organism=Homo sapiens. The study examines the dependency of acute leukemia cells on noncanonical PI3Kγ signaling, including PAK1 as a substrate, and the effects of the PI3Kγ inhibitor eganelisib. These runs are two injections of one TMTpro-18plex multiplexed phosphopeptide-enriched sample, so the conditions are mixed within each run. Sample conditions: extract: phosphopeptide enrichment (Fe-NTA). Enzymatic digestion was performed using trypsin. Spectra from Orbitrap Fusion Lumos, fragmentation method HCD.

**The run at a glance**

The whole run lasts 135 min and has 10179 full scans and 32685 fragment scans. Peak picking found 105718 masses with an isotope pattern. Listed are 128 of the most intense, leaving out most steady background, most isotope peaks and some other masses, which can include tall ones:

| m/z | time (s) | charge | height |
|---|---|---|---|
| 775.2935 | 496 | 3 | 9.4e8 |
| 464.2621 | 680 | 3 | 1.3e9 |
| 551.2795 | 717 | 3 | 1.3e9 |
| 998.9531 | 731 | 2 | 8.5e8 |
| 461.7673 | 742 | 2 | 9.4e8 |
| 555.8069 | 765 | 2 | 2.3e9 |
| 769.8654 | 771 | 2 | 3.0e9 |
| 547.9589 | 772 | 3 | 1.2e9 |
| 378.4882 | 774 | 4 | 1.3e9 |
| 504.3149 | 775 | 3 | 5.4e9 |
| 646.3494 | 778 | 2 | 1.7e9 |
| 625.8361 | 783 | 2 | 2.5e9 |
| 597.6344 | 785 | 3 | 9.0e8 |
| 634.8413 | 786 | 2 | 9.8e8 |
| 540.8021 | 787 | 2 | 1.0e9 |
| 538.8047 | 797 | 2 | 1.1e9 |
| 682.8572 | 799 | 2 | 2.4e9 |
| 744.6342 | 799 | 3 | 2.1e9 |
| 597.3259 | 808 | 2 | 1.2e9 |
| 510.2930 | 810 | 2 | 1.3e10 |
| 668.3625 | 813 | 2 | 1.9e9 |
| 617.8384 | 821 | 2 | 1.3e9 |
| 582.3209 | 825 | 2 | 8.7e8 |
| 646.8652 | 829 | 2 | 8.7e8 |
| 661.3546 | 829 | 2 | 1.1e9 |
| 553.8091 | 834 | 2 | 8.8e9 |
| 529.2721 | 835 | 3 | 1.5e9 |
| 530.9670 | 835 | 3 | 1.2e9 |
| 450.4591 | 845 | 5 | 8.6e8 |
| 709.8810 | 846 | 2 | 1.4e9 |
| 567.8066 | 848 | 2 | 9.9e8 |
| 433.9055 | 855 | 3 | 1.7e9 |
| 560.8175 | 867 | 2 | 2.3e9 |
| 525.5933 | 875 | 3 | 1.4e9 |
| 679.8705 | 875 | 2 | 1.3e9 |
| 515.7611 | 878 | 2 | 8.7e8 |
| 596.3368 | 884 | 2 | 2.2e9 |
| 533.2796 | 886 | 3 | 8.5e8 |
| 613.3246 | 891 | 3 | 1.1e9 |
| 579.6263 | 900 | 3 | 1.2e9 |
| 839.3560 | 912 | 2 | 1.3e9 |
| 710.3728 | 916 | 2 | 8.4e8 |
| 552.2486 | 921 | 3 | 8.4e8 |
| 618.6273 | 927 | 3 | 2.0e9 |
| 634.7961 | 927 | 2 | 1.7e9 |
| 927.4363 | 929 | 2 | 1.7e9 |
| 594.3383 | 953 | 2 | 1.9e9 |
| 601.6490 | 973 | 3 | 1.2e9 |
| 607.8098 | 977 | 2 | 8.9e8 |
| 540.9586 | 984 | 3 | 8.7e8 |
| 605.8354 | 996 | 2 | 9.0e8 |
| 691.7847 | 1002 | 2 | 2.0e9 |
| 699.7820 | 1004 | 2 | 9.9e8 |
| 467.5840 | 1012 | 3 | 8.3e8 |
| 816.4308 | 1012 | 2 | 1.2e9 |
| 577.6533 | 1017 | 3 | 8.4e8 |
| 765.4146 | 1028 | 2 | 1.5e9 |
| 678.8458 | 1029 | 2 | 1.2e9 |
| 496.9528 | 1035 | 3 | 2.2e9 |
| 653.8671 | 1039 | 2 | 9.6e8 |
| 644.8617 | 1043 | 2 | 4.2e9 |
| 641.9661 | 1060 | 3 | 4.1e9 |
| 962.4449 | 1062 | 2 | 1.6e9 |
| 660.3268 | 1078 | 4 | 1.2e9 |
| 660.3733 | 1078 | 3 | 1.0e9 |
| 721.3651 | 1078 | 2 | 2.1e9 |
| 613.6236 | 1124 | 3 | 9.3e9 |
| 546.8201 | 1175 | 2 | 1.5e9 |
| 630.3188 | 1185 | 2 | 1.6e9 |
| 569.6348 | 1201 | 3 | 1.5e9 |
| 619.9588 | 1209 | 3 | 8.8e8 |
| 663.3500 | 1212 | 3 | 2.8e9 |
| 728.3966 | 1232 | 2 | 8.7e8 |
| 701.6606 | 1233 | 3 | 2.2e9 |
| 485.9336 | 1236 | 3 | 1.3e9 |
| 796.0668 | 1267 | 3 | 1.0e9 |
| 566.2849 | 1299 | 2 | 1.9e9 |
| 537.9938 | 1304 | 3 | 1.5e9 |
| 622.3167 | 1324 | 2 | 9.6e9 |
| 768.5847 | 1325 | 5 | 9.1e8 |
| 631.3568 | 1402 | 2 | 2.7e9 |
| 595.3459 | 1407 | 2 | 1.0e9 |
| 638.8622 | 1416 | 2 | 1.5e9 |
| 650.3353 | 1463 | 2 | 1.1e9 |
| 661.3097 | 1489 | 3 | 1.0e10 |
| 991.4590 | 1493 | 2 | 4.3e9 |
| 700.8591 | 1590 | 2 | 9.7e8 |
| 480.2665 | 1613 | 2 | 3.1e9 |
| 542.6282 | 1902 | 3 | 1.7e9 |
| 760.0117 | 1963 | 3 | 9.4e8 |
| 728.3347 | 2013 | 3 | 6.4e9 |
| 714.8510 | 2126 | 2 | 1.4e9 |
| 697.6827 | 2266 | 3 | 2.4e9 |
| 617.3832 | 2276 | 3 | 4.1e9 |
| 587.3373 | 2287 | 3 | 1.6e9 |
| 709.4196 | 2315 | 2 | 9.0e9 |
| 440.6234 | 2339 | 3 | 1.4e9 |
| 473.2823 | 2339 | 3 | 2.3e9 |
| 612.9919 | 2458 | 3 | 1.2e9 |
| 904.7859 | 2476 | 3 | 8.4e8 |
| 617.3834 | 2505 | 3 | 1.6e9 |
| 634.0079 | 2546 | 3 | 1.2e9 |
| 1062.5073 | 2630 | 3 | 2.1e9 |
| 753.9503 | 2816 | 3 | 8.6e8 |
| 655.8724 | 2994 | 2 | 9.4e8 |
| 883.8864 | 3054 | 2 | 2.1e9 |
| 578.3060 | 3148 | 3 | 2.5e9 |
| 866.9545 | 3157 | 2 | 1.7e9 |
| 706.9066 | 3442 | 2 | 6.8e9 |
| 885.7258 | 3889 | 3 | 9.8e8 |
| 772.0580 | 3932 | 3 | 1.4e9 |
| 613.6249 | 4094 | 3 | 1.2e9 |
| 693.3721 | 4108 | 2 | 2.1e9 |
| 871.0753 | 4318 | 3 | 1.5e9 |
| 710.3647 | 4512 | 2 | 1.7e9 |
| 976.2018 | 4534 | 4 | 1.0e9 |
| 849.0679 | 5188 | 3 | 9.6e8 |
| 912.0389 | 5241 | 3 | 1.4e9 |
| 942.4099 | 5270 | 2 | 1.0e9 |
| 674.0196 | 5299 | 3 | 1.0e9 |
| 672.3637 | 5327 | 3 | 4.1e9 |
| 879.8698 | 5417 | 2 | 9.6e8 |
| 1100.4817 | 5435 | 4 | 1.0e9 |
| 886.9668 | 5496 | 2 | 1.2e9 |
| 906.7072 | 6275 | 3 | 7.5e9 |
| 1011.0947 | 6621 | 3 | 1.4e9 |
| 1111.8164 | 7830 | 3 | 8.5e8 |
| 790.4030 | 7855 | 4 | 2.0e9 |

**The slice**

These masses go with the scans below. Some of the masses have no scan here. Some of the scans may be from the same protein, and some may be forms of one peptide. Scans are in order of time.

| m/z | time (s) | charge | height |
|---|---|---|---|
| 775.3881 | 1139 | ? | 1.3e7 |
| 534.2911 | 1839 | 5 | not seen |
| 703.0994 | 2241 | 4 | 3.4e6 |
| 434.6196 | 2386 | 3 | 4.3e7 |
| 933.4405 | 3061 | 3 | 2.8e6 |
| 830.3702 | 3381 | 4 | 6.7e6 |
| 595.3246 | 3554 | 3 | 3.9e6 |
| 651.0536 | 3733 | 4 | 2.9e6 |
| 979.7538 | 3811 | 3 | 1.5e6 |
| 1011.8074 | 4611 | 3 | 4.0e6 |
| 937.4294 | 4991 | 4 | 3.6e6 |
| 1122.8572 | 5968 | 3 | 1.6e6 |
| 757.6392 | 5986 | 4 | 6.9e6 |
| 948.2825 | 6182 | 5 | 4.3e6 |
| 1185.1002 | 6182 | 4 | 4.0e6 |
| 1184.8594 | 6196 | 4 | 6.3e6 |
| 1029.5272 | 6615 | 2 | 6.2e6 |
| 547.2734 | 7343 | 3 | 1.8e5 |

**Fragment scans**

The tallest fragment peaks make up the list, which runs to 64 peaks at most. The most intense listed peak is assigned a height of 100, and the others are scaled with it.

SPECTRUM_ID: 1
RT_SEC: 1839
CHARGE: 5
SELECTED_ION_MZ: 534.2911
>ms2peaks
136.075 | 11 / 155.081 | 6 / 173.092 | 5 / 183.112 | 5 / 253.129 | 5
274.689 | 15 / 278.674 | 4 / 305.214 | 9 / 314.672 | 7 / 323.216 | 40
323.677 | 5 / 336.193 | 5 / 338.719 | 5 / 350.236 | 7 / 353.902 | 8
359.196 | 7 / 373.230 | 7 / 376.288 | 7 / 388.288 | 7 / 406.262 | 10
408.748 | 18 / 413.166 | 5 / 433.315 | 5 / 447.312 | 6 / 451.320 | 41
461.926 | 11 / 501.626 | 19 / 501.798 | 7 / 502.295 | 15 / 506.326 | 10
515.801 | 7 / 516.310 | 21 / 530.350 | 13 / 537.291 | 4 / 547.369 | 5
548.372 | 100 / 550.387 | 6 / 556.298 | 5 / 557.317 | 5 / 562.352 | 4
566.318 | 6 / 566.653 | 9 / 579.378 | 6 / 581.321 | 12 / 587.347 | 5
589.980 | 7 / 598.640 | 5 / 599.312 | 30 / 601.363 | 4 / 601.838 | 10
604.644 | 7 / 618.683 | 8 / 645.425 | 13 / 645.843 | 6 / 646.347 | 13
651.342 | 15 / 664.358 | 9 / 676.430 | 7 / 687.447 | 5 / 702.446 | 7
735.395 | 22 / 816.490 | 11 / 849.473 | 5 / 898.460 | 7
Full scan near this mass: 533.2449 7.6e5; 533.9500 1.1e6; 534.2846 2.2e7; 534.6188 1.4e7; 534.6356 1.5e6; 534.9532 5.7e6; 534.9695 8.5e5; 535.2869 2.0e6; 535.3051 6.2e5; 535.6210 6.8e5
Marked peaks: -
Suggested sequence: no confident match

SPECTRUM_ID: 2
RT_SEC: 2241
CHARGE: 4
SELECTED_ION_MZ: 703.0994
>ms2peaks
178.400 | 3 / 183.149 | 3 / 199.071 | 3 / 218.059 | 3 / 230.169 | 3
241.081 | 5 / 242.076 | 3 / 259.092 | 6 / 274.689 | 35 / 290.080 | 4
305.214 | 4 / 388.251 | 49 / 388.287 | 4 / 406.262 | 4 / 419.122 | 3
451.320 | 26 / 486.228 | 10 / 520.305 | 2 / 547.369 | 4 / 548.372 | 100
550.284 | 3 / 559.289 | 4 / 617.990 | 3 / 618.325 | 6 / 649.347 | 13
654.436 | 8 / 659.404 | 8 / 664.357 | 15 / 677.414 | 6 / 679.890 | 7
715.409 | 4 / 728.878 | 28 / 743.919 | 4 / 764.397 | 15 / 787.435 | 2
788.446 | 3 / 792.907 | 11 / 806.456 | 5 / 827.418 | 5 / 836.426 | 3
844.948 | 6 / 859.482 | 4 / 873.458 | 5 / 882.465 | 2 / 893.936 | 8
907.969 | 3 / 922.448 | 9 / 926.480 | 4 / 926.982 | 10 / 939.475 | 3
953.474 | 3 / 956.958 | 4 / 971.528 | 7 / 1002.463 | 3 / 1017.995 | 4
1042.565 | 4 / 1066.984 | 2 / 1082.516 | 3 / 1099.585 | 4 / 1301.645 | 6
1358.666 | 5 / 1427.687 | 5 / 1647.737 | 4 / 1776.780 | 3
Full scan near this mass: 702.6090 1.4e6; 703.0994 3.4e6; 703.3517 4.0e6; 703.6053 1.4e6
Marked peaks:
451.320,y1
548.372,y2
274.689,y2++
677.414,y3
806.456,y4
486.228,b1
559.289,b7++
664.357,b9++
728.878,b10++
764.397,b11++
792.907,b12++
836.426,b13++
893.936,b14++
922.448,b15++
1002.463,b16++
1066.984,b17++
659.404,y3-H2O
788.446,y4-H2O
550.284,b7-H2O++
679.890,b10-H3PO4++
715.409,b11-H3PO4++
743.919,b12-H3PO4++
787.435,b13-H3PO4++
827.418,b13-H2O++
844.948,b14-H3PO4++
873.458,b15-H3PO4++
953.474,b16-H3PO4++
1017.995,b17-H3PO4++
1082.516,b18-H3PO4++
218.059,internal GC(+57.02)
241.081,internal EE-H2O
259.092,internal EE
290.080,internal C(+57.02)E
419.122,internal C(+57.02)EE
305.214,whole tag
Suggested sequence: (+304.21)-T(+79.97)PPPRPSPLEAGSDGC(+57.02)EEPK(+304.21)
Estimated probability: 70%
Alternative assignments: (+304.21)-TPPPRPS(+79.97)PLEAGSDGC(+57.02)EEPK(+304.21) (25%)
The site of the modification is ambiguous.
Source protein: Spindlin interactor and repressor of chromatin-binding protein (SPINDOC, Q9BUA3)

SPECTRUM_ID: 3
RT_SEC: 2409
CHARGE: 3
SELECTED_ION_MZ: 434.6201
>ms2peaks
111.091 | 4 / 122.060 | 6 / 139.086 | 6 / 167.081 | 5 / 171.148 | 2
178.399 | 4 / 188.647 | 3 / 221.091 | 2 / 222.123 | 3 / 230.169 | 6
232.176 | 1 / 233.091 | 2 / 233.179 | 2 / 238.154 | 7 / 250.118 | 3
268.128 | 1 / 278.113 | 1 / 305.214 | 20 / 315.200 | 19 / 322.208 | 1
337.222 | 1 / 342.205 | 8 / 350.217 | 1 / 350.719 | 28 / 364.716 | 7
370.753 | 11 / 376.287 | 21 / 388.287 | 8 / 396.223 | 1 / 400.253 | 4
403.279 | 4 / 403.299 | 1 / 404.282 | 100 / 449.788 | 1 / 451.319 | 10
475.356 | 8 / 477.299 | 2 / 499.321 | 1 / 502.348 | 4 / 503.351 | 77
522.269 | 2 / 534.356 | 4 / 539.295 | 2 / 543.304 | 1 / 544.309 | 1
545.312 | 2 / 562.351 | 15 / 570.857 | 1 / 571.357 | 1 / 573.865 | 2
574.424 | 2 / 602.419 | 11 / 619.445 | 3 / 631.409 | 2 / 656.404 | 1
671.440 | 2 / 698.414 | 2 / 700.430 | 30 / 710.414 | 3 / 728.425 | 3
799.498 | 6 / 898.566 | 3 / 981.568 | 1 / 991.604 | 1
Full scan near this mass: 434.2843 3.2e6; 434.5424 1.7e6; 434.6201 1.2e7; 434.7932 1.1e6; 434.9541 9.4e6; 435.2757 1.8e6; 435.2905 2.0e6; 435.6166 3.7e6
Marked peaks: -
Suggested sequence: no peptide assigned

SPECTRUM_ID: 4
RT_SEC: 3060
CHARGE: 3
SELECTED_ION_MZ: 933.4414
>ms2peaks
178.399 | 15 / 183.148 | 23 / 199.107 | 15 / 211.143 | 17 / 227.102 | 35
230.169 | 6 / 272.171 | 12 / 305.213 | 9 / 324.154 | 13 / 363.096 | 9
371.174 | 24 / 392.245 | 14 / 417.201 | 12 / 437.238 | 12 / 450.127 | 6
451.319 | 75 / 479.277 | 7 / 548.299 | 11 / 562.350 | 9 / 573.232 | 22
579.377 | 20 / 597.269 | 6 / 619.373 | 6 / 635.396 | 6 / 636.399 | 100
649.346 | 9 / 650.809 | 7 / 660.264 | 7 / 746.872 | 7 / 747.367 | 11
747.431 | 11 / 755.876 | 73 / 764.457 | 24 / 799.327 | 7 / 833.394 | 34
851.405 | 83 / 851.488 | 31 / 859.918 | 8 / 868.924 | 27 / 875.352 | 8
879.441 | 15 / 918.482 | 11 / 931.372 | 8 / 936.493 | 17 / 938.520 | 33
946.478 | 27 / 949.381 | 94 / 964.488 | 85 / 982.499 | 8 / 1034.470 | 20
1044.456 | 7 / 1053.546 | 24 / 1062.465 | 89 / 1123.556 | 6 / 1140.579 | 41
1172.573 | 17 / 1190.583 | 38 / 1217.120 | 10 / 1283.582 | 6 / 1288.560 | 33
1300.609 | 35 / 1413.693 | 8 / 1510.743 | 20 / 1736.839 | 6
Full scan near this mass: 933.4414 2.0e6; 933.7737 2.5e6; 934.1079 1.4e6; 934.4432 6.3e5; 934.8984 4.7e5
Marked peaks:
451.319,y1
579.377,y2
636.399,y3
764.457,y4
851.488,y5
938.520,y6
1053.546,y7
1140.579,y8
1300.609,y9
650.809,y9++
1413.693,y10
1510.743,y11
755.876,y11++
1736.839,y13
868.924,y13++
392.245,b1
479.277,b2
949.381,b6
1062.465,b7
1288.560,b9
562.350,y2-NH3
619.373,y3-NH3
747.431,y4-NH3
1123.556,y8-NH3
1283.582,y9-NH3
746.872,y11-H2O++
747.367,y11-NH3++
859.918,y13-H2O++
548.299,b3-H3PO4
649.346,b4-H3PO4
851.405,b6-H3PO4
931.372,b6-H2O
964.488,b7-H3PO4
1044.456,b7-H2O
1190.583,b9-H3PO4
1034.470,a7
183.148,internal IP-CO
199.107,internal PE-CO
211.143,internal IP
227.102,internal PE
324.154,internal PEP
363.096,internal C(+57.02)SD
371.174,internal PLC(+57.02)
437.238,internal IPEP
450.127,internal C(+57.02)SDS
573.232,internal PLC(+57.02)SD
597.269,internal PEPLC(+57.02)
660.264,internal PLC(+57.02)SDS
305.213,whole tag
Suggested sequence: (+304.21)-SSS(+79.97)TSDIPEPLC(+57.02)SDSSQGQK(+304.21)
Estimated probability: 65%
Alternative assignments: (+304.21)-SSST(+79.97)SDIPEPLC(+57.02)SDSSQGQK(+304.21) (20%); (+304.21)-SSSTS(+79.97)DIPEPLC(+57.02)SDSSQGQK(+304.21) (5%)
The site of the modification is ambiguous.
Source protein: Ral GTPase-activating protein subunit alpha-2 (RALGAPA2, Q2PPJ7)

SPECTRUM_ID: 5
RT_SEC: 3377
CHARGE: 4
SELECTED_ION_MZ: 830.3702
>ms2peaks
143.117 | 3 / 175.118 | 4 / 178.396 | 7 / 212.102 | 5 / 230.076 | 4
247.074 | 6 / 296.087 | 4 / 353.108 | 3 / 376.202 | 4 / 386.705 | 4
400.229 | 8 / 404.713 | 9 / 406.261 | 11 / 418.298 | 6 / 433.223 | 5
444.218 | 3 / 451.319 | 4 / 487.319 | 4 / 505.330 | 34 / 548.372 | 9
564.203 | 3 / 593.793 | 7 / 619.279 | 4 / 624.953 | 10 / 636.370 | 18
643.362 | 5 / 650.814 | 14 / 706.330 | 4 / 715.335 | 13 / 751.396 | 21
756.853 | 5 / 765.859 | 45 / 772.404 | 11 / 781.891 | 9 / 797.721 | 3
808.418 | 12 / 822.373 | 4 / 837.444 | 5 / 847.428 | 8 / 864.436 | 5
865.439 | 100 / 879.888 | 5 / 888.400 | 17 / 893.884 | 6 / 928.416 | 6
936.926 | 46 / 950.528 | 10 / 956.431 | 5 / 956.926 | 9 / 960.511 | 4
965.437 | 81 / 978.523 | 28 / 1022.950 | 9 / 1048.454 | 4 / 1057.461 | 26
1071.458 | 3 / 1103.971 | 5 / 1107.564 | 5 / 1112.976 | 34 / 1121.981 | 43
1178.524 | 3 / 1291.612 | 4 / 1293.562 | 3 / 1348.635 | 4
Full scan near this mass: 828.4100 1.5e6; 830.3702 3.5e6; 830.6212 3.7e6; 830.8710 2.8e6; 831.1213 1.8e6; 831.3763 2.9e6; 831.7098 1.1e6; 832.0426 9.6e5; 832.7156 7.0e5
Marked peaks:
175.118,y1
400.229,y3
643.362,y5
772.404,y6
386.705,y6++
444.218,y7++
593.793,y10++
650.814,y11++
715.335,y12++
765.859,y13++
888.400,y15++
936.926,y16++
624.953,y16+++
965.437,y17++
1022.950,y18++
406.261,b1
505.330,b2
636.370,b3
751.396,b4
808.418,b5
865.439,b6
978.523,b7
1107.564,b8
706.330,y12-H2O++
756.853,y13-H2O++
822.373,y14-H2O++
879.888,y15-NH3++
928.416,y16-NH3++
956.431,y17-H2O++
956.926,y17-NH3++
1057.461,y19-H3PO4++
1121.981,y20-H3PO4++
1178.524,y21-H3PO4++
487.319,b2-H2O
847.428,b6-H2O
960.511,b7-H2O
1291.612,b10-H3PO4
1348.635,b11-H3PO4
837.444,a6
950.528,a7
212.102,internal PN
230.076,internal DGG
247.074,internal MD
Suggested sequence: (+304.21)-TVMDGGLES(+79.97)DGPNMTENGLEDESRPQR
Estimated probability: 99%
Source protein: RNA-binding protein FXR2 (FXR2, P51116)

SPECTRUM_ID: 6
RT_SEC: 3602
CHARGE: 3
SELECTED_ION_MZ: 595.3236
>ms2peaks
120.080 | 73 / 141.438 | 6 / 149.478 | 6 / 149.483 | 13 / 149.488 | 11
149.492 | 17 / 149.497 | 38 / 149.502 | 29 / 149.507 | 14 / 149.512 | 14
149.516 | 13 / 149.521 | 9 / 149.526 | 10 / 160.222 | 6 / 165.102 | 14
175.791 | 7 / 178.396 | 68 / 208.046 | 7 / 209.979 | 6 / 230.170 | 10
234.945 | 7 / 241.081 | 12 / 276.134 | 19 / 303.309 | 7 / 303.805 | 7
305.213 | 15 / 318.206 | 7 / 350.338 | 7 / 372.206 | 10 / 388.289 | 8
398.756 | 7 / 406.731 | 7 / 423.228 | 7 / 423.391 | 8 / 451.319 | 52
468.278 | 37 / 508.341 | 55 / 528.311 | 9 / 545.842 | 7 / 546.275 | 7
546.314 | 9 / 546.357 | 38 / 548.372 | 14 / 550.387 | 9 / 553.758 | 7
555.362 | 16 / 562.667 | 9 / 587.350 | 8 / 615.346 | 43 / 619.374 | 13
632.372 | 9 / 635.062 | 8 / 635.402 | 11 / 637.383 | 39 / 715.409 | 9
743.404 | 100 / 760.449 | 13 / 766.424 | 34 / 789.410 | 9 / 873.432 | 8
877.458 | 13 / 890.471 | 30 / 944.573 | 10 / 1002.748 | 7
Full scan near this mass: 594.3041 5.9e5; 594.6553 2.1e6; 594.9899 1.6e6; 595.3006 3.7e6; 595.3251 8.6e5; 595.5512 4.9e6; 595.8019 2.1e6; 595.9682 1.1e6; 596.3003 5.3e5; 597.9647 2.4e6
Marked peaks:
451.319,y1
508.341,y2
637.383,y3
766.424,y4
468.278,b1
615.346,b2
743.404,b3
890.471,b4
619.374,y3-H2O
877.458,y5-NH3
587.350,a2
715.409,a3
276.134,internal FQ
120.080,immonium F
305.213,whole tag
Suggested sequence: (+304.21)-YFQFQEEGK(+304.21)
Estimated probability: 99%
Source protein: Actin-related protein 2/3 complex subunit 2 (ARPC2, O15144)

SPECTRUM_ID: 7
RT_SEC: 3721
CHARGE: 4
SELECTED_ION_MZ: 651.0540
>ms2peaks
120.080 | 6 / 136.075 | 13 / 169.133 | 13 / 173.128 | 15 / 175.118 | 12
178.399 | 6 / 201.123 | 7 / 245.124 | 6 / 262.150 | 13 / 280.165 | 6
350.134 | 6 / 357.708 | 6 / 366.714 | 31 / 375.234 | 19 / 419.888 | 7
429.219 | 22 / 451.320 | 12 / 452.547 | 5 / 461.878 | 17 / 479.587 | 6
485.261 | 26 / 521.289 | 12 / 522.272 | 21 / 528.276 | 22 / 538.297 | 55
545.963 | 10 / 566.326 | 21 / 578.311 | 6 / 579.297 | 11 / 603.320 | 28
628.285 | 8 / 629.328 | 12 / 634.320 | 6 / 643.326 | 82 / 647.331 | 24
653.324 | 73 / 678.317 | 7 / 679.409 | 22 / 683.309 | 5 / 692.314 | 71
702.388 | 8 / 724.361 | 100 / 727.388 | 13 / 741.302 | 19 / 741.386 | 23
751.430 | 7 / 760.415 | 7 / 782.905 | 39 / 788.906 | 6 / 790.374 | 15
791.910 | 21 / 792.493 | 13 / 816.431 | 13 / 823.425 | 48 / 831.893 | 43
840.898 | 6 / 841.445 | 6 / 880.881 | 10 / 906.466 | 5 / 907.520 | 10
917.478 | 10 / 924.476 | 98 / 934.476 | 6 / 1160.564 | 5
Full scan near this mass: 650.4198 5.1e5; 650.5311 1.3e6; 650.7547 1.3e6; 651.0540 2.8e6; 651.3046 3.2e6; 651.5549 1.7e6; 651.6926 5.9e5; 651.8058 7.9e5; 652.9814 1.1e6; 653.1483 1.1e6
Marked peaks:
175.118,y1
262.150,y2
375.234,y3
538.297,y4
653.324,y5
724.361,y6
823.425,y7
924.476,y8
788.906,y14++
521.289,b2
578.311,b3
741.302,b10++
245.124,y2-NH3
906.466,y8-H2O
647.331,b4-H3PO4
760.415,b5-H3PO4
628.285,b9-H3PO4++
692.314,b10-H3PO4++
790.374,b12-H3PO4++
840.898,b13-H3PO4++
880.881,b13-H2O++
173.128,internal VT-CO
201.123,internal VT
350.134,internal ADY
136.075,immonium Y
Suggested sequence: (+304.21)-TDGS(+79.97)IS(+79.97)GDRQPVTVADYISR
Estimated probability: 99%
Source protein: RNA-binding protein FXR2 (FXR2, P51116)

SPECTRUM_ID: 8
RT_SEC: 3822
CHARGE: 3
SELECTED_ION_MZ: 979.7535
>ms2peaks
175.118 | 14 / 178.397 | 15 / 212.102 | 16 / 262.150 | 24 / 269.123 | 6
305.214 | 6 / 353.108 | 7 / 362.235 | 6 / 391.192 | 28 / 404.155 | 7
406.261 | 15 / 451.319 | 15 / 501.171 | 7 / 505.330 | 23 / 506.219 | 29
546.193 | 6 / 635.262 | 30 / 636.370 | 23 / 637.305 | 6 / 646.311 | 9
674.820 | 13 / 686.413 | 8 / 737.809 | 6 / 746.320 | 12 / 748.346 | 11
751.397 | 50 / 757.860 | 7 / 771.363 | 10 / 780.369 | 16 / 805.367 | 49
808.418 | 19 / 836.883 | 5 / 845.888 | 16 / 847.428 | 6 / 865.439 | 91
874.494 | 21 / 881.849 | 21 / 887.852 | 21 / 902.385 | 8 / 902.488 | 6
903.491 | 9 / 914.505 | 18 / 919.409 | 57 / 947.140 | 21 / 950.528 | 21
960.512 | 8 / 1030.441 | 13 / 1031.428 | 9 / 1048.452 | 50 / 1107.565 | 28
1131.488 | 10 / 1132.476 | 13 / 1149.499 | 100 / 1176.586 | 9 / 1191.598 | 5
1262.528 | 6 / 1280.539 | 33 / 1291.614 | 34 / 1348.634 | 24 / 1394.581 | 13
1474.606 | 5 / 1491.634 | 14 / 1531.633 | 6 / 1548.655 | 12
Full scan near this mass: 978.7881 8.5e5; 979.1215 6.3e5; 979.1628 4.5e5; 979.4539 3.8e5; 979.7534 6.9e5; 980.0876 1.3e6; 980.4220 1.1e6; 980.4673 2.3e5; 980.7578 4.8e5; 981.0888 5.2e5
Compared with scan 5, this peptide measures about 381.21 Da lighter. Recurring here: scan 5's b1, b2, b3, b4, b5, b6, b8 and y1. Moved by the same mass, divided by the ion's charge: that scan's y5 to 262.150 (y2 here), y6 to 391.192 (y3 here), y16++ to 746.320 (y13++ here).
Marked peaks:
175.118,y1
262.150,y2
391.192,y3
506.219,y4
635.262,y5
748.346,y6
805.367,y7
919.409,y8
1048.452,y9
1149.499,y10
1280.539,y11
1394.581,y12
1491.634,y13
746.320,y13++
1548.655,y14
406.261,b1
505.330,b2
636.370,b3
751.397,b4
808.418,b5
865.439,b6
1107.565,b8
902.385,y8-NH3
1030.441,y9-H2O
1031.428,y9-NH3
1131.488,y10-H2O
1132.476,y10-NH3
1262.528,y11-H2O
1474.606,y13-NH3
737.809,y13-NH3++
1531.633,y14-NH3
847.428,b6-H2O
960.512,b7-H2O
1176.586,b9-H3PO4
1291.614,b10-H3PO4
1348.634,b11-H3PO4
212.102,internal PN
269.123,internal GPN
305.214,whole tag
Suggested sequence: (+304.21)-TVMDGGLES(+79.97)DGPNMTENGLEDESR
Estimated probability: 99%
Source protein: RNA-binding protein FXR2 (FXR2, P51116)

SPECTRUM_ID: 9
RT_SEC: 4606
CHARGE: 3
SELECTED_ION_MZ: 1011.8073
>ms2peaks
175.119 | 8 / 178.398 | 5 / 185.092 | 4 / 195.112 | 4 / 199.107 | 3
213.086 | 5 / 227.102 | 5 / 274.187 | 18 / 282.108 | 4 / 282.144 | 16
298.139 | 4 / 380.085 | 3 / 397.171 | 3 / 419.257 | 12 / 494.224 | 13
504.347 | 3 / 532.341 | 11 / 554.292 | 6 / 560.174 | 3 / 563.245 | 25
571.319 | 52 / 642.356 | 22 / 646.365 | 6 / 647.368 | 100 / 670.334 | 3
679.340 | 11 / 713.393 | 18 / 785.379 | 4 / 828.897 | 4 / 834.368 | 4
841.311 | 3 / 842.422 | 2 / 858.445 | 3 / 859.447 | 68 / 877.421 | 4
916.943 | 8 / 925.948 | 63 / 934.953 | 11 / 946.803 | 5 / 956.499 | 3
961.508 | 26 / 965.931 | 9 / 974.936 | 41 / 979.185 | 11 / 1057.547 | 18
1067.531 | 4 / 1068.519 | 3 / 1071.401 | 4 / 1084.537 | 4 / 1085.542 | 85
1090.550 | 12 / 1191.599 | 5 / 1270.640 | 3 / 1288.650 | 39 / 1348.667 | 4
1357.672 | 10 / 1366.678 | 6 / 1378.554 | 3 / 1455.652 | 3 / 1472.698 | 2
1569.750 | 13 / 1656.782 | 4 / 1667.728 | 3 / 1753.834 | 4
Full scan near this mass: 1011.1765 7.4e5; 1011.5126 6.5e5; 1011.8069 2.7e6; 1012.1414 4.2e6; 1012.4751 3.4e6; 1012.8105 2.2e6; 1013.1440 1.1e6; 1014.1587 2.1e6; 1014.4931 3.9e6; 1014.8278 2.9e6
Marked peaks:
175.119,y1
274.187,y2
571.319,y5
642.356,y6
713.393,y7
961.508,y9
1090.550,y10
1191.599,y11
1288.650,y12
1455.652,y13
1667.728,y15
834.368,y15++
974.936,y18++
419.257,b1
532.341,b2
647.368,b3
859.447,b5
956.499,b6
1085.542,b7
1366.678,b10
554.292,y5-NH3
1270.640,y12-H2O
1357.672,y13-H3PO4
679.340,y13-H3PO4++
1472.698,y14-H3PO4
1569.750,y15-H3PO4
785.379,y15-H3PO4++
1656.782,y16-H3PO4
828.897,y16-H3PO4++
1753.834,y17-H3PO4
877.421,y17-H3PO4++
925.948,y18-H3PO4++
965.931,y18-H2O++
842.422,b5-NH3
1067.531,b7-H2O
1068.519,b7-NH3
1348.667,b10-H2O
504.347,a2
1057.547,a7
185.092,internal PS
195.112,internal PP
199.107,internal PT
213.086,internal DP
227.102,internal PE
282.144,internal PPS
298.139,internal PAE
380.085,internal PDS(+79.97)
397.171,internal PSPD
494.224,internal PPSPD
Suggested sequence: (+304.21)-NLDPDPEPPSPDS(+79.97)PTETFAAPAEVR
Estimated probability: 99%
Source protein: Spindlin interactor and repressor of chromatin-binding protein (SPINDOC, Q9BUA3)

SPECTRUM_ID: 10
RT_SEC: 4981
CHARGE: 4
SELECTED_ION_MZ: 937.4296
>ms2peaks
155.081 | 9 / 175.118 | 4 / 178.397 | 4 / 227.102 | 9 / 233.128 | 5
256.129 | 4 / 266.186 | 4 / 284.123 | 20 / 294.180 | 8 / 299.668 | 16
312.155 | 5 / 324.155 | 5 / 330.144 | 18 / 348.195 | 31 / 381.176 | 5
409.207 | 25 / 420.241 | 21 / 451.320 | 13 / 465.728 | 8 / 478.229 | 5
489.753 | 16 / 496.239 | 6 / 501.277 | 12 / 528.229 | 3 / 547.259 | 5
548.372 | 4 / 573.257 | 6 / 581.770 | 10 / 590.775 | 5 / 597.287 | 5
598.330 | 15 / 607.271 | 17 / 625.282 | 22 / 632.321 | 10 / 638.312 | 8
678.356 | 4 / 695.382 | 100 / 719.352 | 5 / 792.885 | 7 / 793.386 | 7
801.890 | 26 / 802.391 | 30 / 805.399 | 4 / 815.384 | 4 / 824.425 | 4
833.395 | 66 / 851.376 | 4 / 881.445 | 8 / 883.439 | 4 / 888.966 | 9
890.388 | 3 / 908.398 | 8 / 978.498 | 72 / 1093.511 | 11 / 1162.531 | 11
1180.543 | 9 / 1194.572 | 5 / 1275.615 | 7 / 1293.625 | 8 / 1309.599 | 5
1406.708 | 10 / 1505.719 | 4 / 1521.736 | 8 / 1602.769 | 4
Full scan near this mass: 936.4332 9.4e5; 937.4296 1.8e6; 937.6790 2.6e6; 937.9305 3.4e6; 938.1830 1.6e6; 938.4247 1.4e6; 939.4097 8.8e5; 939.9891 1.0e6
Marked peaks:
175.118,y1
501.277,y5
598.330,y6
299.668,y6++
695.382,y7
348.195,y7++
824.425,y8
881.445,y9
978.498,y10
489.753,y10++
1194.572,y12
1309.599,y13
1505.719,y15
1602.769,y16
801.890,y16++
420.241,b1
632.321,b3
719.352,b4
833.395,b5
1093.511,b7
1180.543,b8
1293.625,b9
1406.708,b10
1521.736,b11
678.356,y7-NH3
792.885,y16-H2O++
815.384,b5-H2O
1162.531,b8-H2O
1275.615,b9-H2O
805.399,a5
155.081,internal PG
227.102,internal EP
256.129,internal PAS
284.123,internal EPG
294.180,internal PPV
312.155,internal PVD
324.155,internal PEP
381.176,internal PGEP
409.207,internal PPVD
478.229,internal PGEPP
496.239,internal PPVDS
528.229,internal PVDSE
625.282,internal PPVDSE
793.386,y16-H2O++ isotope
802.391,y16++ isotope
Suggested sequence: (+304.21)-DPDSNPYSLLDTS(+79.97)EPEPPVDSEPGEPPPASAR
Estimated probability: 75%
Alternative assignments: (+304.21)-DPDSNPYSLLDT(+79.97)SEPEPPVDSEPGEPPPASAR (25%)
The site of the modification is ambiguous.
Source protein: RNA-binding protein FXR2 (FXR2, P51116)

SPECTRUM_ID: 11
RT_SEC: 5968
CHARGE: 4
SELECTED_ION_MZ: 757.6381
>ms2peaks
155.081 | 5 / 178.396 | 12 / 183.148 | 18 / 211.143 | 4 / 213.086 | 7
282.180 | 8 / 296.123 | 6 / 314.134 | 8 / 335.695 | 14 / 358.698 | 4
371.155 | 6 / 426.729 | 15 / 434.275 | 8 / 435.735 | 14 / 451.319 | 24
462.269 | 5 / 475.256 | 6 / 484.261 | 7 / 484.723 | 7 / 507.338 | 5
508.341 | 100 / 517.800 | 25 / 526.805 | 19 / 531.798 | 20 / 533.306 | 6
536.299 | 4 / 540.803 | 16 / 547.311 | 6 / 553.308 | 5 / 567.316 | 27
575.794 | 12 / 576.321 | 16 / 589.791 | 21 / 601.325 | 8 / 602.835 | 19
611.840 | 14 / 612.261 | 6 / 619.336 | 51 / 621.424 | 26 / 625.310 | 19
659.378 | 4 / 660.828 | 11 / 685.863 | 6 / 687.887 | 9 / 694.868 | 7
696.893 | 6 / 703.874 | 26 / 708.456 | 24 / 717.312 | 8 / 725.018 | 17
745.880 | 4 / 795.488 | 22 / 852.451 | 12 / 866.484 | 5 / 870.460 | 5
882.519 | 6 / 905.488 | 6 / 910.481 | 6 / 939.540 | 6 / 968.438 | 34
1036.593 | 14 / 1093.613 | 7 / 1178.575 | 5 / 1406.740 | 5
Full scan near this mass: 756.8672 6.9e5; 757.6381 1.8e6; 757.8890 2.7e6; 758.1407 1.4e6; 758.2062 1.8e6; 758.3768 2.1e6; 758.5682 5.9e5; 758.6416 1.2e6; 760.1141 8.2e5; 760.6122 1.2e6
Marked peaks:
451.319,y1
508.341,y2
621.424,y3
708.456,y4
795.488,y5
882.519,y6
939.540,y7
1036.593,y8
1093.613,y9
547.311,y9++
1406.740,y12
703.874,y12++
536.299,b3
717.312,b4
968.438,b7
1178.575,b9
694.868,y12-H2O++
619.336,b4-H3PO4
870.460,b7-H3PO4
155.081,internal PG
183.148,internal PI-CO
211.143,internal PI
213.086,internal PD
282.180,internal PIA
296.123,internal PDT-H2O
314.134,internal PDT
371.155,internal PDTG
462.269,internal PPGPI
533.306,internal PPGPIA
Suggested sequence: (+304.21)-GSST(+79.97)PPGPIAALGMPDTGPGSSSLGK(+304.21)
Estimated probability: 90%
Alternative assignments: (+304.21)-GSS(+79.97)TPPGPIAALGMPDTGPGSSSLGK(+304.21) (5%)
The site of the modification is ambiguous.
Source protein: FYVE, RhoGEF and PH domain-containing protein 3 (FGD3, Q5JSP0)

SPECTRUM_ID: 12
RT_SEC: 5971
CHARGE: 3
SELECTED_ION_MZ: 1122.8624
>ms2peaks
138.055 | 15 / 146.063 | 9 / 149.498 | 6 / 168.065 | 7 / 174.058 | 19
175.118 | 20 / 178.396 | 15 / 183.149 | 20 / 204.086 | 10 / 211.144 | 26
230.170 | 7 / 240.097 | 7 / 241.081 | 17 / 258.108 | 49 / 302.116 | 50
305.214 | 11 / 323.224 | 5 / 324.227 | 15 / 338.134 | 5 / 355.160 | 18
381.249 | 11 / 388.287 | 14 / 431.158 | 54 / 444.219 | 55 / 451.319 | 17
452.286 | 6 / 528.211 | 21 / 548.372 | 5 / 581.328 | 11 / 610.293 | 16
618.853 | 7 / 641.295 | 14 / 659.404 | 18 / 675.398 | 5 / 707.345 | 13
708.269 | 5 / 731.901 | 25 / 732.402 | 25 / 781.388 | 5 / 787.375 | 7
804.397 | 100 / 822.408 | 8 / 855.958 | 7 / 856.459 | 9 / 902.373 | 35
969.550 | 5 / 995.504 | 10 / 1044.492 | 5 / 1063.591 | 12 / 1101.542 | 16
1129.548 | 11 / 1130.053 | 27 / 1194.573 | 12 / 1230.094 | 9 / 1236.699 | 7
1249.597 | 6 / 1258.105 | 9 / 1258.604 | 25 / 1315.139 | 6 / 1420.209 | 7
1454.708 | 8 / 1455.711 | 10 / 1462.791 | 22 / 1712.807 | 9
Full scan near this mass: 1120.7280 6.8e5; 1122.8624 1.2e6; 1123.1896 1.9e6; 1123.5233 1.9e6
Marked peaks:
175.118,y1
444.219,y4
708.269,y6
902.373,y8
174.058,b1
302.116,b2
431.158,b3
528.211,b4
641.295,b5
610.293,y6-H3PO4
707.345,y7-H3PO4
804.397,y8-H3PO4
1236.699,y9-H3PO4
618.853,y9-H3PO4++
1462.791,y11-H3PO4
731.901,y11-H3PO4++
855.958,y13-H3PO4++
1129.548,y18-H3PO4++
1258.105,y21-H3PO4++
146.063,a1
183.149,internal PL-CO
211.144,internal PL
240.097,internal QE-H2O
258.108,internal QE
324.227,internal PLL
355.160,internal QEP
381.249,internal PLLG
452.286,internal PLLGA
581.328,internal PLLGAE
659.404,internal PEK(+304.21)
305.214,whole tag
732.402,y11-H3PO4++ isotope
856.459,y13-H3PO4++ isotope
1130.053,y18-H3PO4++ isotope
1258.604,y21-H3PO4++ isotope
Suggested sequence: (+42.01)-MQEPLLGAEGPDYDTFPEK(+304.21)PPPS(+79.97)PGDR
Estimated probability: 99%
Source protein: Solute carrier family 2, facilitated glucose transporter member 6 (SLC2A6, Q9UGQ3)

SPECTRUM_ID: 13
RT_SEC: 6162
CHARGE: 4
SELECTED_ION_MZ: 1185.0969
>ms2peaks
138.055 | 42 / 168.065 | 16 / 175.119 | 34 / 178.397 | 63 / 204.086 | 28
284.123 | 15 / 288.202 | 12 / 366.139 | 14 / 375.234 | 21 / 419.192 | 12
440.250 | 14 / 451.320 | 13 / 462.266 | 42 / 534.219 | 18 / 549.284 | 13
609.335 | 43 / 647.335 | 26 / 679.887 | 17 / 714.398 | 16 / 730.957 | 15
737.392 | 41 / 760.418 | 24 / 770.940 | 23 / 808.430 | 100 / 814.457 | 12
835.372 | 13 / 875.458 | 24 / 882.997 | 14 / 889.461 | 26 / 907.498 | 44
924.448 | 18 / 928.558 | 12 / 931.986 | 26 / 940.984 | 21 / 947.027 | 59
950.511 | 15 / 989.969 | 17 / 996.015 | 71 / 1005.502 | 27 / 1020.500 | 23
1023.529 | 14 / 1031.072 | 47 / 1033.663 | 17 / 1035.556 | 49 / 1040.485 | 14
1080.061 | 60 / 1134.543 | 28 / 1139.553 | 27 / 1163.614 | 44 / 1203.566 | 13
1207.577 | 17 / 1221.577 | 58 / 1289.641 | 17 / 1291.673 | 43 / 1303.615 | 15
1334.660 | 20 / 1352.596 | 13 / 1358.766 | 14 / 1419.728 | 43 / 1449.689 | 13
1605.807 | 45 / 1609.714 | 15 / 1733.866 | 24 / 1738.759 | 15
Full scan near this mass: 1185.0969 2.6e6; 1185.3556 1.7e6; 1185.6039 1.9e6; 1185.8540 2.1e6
Marked peaks:
175.119,y1
375.234,y3
462.266,y4
609.335,y5
737.392,y6
808.430,y7
907.498,y8
1035.556,y9
1163.614,y10
1291.673,y11
1419.728,y12
1605.807,y13
1733.866,y14
1289.641,y22++
1358.766,b6
679.887,b6++
931.986,b11++
996.015,b12++
1080.061,b14++
1033.663,b4-H3PO4
714.398,b7-H2O++
730.957,b8-H3PO4++
770.940,b8-H2O++
814.457,b9-H2O++
882.997,b11-H3PO4++
947.027,b12-H3PO4++
1031.072,b14-H3PO4++
284.123,internal PEG
440.250,internal PTLQ
534.219,internal PEGYS
Suggested sequence: (+304.21)-K(+304.21)QS(+79.97)VNISLSGC(+57.02)QPAPEGYSPTLQWQQQQVAQFSTVR with an M+1 precursor
Estimated probability: 90%
Alternative assignments: (+304.21)-K(+304.21)QS(+79.97)VNISLSGC(+57.02)QPAPEGYSPTLQ(+0.98)WQQQQVAQFSTVR (5%)
Either deamidation, or the instrument picked a heavier isotope.
Source protein: Gem-associated protein 2 (GEMIN2, O14893)

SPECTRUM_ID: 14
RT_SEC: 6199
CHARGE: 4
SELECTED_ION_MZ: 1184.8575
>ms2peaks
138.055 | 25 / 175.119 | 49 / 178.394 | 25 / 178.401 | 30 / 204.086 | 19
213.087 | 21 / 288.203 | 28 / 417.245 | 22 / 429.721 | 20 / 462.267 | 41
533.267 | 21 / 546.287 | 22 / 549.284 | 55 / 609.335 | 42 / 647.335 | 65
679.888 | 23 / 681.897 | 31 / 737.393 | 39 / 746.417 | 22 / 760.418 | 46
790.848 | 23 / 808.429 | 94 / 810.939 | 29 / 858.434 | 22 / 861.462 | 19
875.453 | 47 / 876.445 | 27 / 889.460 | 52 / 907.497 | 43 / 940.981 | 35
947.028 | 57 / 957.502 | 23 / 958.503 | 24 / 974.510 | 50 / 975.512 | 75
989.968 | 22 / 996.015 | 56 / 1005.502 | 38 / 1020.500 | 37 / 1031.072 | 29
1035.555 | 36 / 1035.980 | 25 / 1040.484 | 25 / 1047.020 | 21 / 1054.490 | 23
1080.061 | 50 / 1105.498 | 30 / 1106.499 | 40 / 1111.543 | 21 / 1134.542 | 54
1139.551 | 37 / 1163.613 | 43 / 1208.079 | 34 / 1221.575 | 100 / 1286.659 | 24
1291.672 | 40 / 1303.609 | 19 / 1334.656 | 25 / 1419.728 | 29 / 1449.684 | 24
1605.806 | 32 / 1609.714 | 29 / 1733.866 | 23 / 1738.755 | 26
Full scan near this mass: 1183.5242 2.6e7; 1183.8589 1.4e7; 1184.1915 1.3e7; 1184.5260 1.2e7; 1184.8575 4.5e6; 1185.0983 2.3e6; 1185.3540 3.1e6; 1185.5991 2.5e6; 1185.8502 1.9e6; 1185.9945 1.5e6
Marked peaks:
175.119,y1
462.267,y4
609.335,y5
737.393,y6
808.429,y7
907.497,y8
1035.555,y9
1163.613,y10
1291.672,y11
1419.728,y12
1605.806,y13
1733.866,y14
974.510,y16++
679.888,b6++
996.015,b12++
1080.061,b14++
858.434,y14-H2O++
947.028,b12-H3PO4++
1031.072,b14-H3PO4++
Suggested sequence: (+304.21)-K(+304.21)QS(+79.97)VNISLSGC(+57.02)QPAPEGYSPTLQWQQQQVAQFSTVR
Estimated probability: 70%
Alternative assignments: (+304.21)-K(+304.21)QSVNIS(+79.97)LSGC(+57.02)QPAPEGYSPTLQWQQQQVAQFSTVR (15%); (+304.21)-K(+304.21)QSVNISLS(+79.97)GC(+57.02)QPAPEGYSPTLQWQQQQVAQFSTVR (5%)
The site of the modification is ambiguous.
Source protein: Gem-associated protein 2 (GEMIN2, O14893)

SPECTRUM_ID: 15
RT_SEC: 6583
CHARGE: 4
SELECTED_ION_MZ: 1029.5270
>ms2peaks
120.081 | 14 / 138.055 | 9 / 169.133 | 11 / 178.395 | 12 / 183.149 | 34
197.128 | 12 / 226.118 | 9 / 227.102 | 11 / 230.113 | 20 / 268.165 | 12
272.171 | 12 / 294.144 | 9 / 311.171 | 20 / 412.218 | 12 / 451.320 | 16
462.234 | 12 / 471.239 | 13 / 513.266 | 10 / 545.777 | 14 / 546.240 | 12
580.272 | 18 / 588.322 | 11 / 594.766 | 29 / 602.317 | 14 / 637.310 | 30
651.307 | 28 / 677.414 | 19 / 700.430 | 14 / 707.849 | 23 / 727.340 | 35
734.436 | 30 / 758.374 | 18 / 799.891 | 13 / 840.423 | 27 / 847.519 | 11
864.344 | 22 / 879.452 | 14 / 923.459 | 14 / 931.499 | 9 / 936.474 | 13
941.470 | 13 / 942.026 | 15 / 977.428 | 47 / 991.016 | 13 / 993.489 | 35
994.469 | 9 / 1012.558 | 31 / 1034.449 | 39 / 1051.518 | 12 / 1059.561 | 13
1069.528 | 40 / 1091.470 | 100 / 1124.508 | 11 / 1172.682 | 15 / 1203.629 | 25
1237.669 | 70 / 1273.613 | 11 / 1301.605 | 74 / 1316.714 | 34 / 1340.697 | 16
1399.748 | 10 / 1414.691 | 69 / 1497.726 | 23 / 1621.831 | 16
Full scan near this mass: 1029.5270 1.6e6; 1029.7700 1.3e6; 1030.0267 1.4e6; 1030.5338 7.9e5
Marked peaks:
1012.558,y9
1237.669,y11
1621.831,y15
580.272,b2
727.340,b3
840.423,b4
941.470,b5
1069.528,b6
1340.697,y22-H3PO4++
923.459,b5-H2O
1051.518,b6-H2O
268.165,internal PVA
120.081,immonium F
Suggested sequence: (+304.21)-DC(+57.02)FLTQPVAPESTEK(+304.21)T(+79.97)PTADPQPSLLC(+57.02)GPLR with an M+1 precursor
Estimated probability: 50%
Alternative assignments: (+304.21)-DC(+57.02)FLTQPVAPES(+79.97)TEK(+304.21)TPTADPQPSLLC(+57.02)GPLR with an M+1 precursor (30%); (+304.21)-DC(+57.02)FLTQPVAPEST(+79.97)EK(+304.21)TPTADPQPSLLC(+57.02)GPLR with an M+1 precursor (10%)
The site of the modification is ambiguous.
Source protein: FYVE, RhoGEF and PH domain-containing protein 3 (FGD3, Q5JSP0)

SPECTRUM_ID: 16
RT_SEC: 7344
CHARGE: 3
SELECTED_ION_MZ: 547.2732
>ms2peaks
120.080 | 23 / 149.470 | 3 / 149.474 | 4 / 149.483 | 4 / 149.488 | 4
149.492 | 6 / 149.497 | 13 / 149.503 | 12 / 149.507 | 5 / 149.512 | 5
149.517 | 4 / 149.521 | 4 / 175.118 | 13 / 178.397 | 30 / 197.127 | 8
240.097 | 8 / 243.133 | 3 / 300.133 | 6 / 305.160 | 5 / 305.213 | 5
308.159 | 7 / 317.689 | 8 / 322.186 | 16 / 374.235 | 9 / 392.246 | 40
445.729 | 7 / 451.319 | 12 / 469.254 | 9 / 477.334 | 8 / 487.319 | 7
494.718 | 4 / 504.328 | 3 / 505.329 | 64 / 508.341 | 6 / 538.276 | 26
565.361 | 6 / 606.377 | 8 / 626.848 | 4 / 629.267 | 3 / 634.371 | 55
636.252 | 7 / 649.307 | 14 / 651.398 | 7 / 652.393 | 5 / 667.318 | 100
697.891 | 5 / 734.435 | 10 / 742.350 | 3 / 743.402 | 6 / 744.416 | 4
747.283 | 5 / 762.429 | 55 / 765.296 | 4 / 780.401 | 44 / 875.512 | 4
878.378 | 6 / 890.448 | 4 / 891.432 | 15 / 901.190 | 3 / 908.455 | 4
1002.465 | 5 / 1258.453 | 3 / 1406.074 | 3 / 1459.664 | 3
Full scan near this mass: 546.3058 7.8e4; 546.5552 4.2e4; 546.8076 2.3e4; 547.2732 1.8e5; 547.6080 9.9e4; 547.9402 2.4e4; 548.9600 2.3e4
Marked peaks:
175.118,y1
322.186,y2
469.254,y3
636.252,y4
765.296,y5
878.378,y6
392.246,b1
505.329,b2
634.371,b3
762.429,b4
875.512,b5
305.160,y2-NH3
538.276,y4-H3PO4
667.318,y5-H3PO4
747.283,y5-H2O
780.401,y6-H3PO4
908.455,y7-H3PO4
494.718,y7-H2O++
487.319,b2-H2O
744.416,b4-H2O
477.334,a2
606.377,a3
734.435,a4
243.133,internal LE
120.080,immonium F
305.213,whole tag
Suggested sequence: (+304.21)-SLEQIES(+79.97)FFR
Estimated probability: 99%
Source protein: Solute carrier family 2, facilitated glucose transporter member 6 (SLC2A6, Q9UGQ3)

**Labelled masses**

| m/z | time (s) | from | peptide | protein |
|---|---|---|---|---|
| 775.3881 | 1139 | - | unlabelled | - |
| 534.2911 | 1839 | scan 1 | unlabelled | - |
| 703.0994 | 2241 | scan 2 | (+304.21)-T(+79.97)PPPRPSPLEAGSDGC(+57.02)EEPK(+304.21) (site uncertain) | SPINDOC |
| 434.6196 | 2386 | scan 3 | unlabelled | - |
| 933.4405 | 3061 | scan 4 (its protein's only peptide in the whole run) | (+304.21)-SSS(+79.97)TSDIPEPLC(+57.02)SDSSQGQK(+304.21) (site uncertain) | RALGAPA2 (rests on one peptide) |
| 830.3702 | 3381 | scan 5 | (+304.21)-TVMDGGLES(+79.97)DGPNMTENGLEDESRPQR | FXR2 |
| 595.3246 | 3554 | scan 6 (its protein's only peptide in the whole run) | (+304.21)-YFQFQEEGK(+304.21) | ARPC2 (rests on one peptide) |
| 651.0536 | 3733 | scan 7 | (+304.21)-TDGS(+79.97)IS(+79.97)GDRQPVTVADYISR | FXR2 |
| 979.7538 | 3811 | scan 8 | (+304.21)-TVMDGGLES(+79.97)DGPNMTENGLEDESR | FXR2 |
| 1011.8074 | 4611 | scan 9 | (+304.21)-NLDPDPEPPSPDS(+79.97)PTETFAAPAEVR | SPINDOC |
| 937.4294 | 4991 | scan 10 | (+304.21)-DPDSNPYSLLDTS(+79.97)EPEPPVDSEPGEPPPASAR (site uncertain) | FXR2 |
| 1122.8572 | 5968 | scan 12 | (+42.01)-MQEPLLGAEGPDYDTFPEK(+304.21)PPPS(+79.97)PGDR | SLC2A6 |
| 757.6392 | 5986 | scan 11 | (+304.21)-GSST(+79.97)PPGPIAALGMPDTGPGSSSLGK(+304.21) (site uncertain) | FGD3 |
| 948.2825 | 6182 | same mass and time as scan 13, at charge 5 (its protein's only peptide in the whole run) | (+304.21)-K(+304.21)QS(+79.97)VNISLSGC(+57.02)QPAPEGYSPTLQWQQQQVAQFSTVR with an M+1 precursor | GEMIN2 (rests on one peptide) |
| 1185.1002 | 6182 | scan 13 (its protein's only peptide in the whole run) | (+304.21)-K(+304.21)QS(+79.97)VNISLSGC(+57.02)QPAPEGYSPTLQWQQQQVAQFSTVR with an M+1 precursor | GEMIN2 (rests on one peptide) |
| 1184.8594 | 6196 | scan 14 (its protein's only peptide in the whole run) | (+304.21)-K(+304.21)QS(+79.97)VNISLSGC(+57.02)QPAPEGYSPTLQWQQQQVAQFSTVR (site uncertain) | GEMIN2 (rests on one peptide) |
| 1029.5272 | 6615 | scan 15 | (+304.21)-DC(+57.02)FLTQPVAPESTEK(+304.21)T(+79.97)PTADPQPSLLC(+57.02)GPLR with an M+1 precursor (site uncertain) | FGD3 |
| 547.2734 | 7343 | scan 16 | (+304.21)-SLEQIES(+79.97)FFR | SLC2A6 |

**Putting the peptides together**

- Scans 2 and 9: 2 peptides of Spindlin interactor and repressor of chromatin-binding protein (SPINDOC, Q9BUA3). These scans cover residues 49-68 and 239-263 of its 381 residues.
- Scans 5, 7, 8 and 10: 4 peptides of RNA-binding protein FXR2 (FXR2, P51116). These scans cover residues 513-544, 558-584 and 598-617 of its 673 residues.
- Scans 11 and 15: 2 peptides of FYVE, RhoGEF and PH domain-containing protein 3 (FGD3, Q5JSP0). These scans cover residues 6-31 and 582-612 of its 725 residues.
- Scans 12 and 16: 2 peptides of Solute carrier family 2, facilitated glucose transporter member 6 (SLC2A6, Q9UGQ3). These scans cover residues 1-27 and 490-499 of its 507 residues.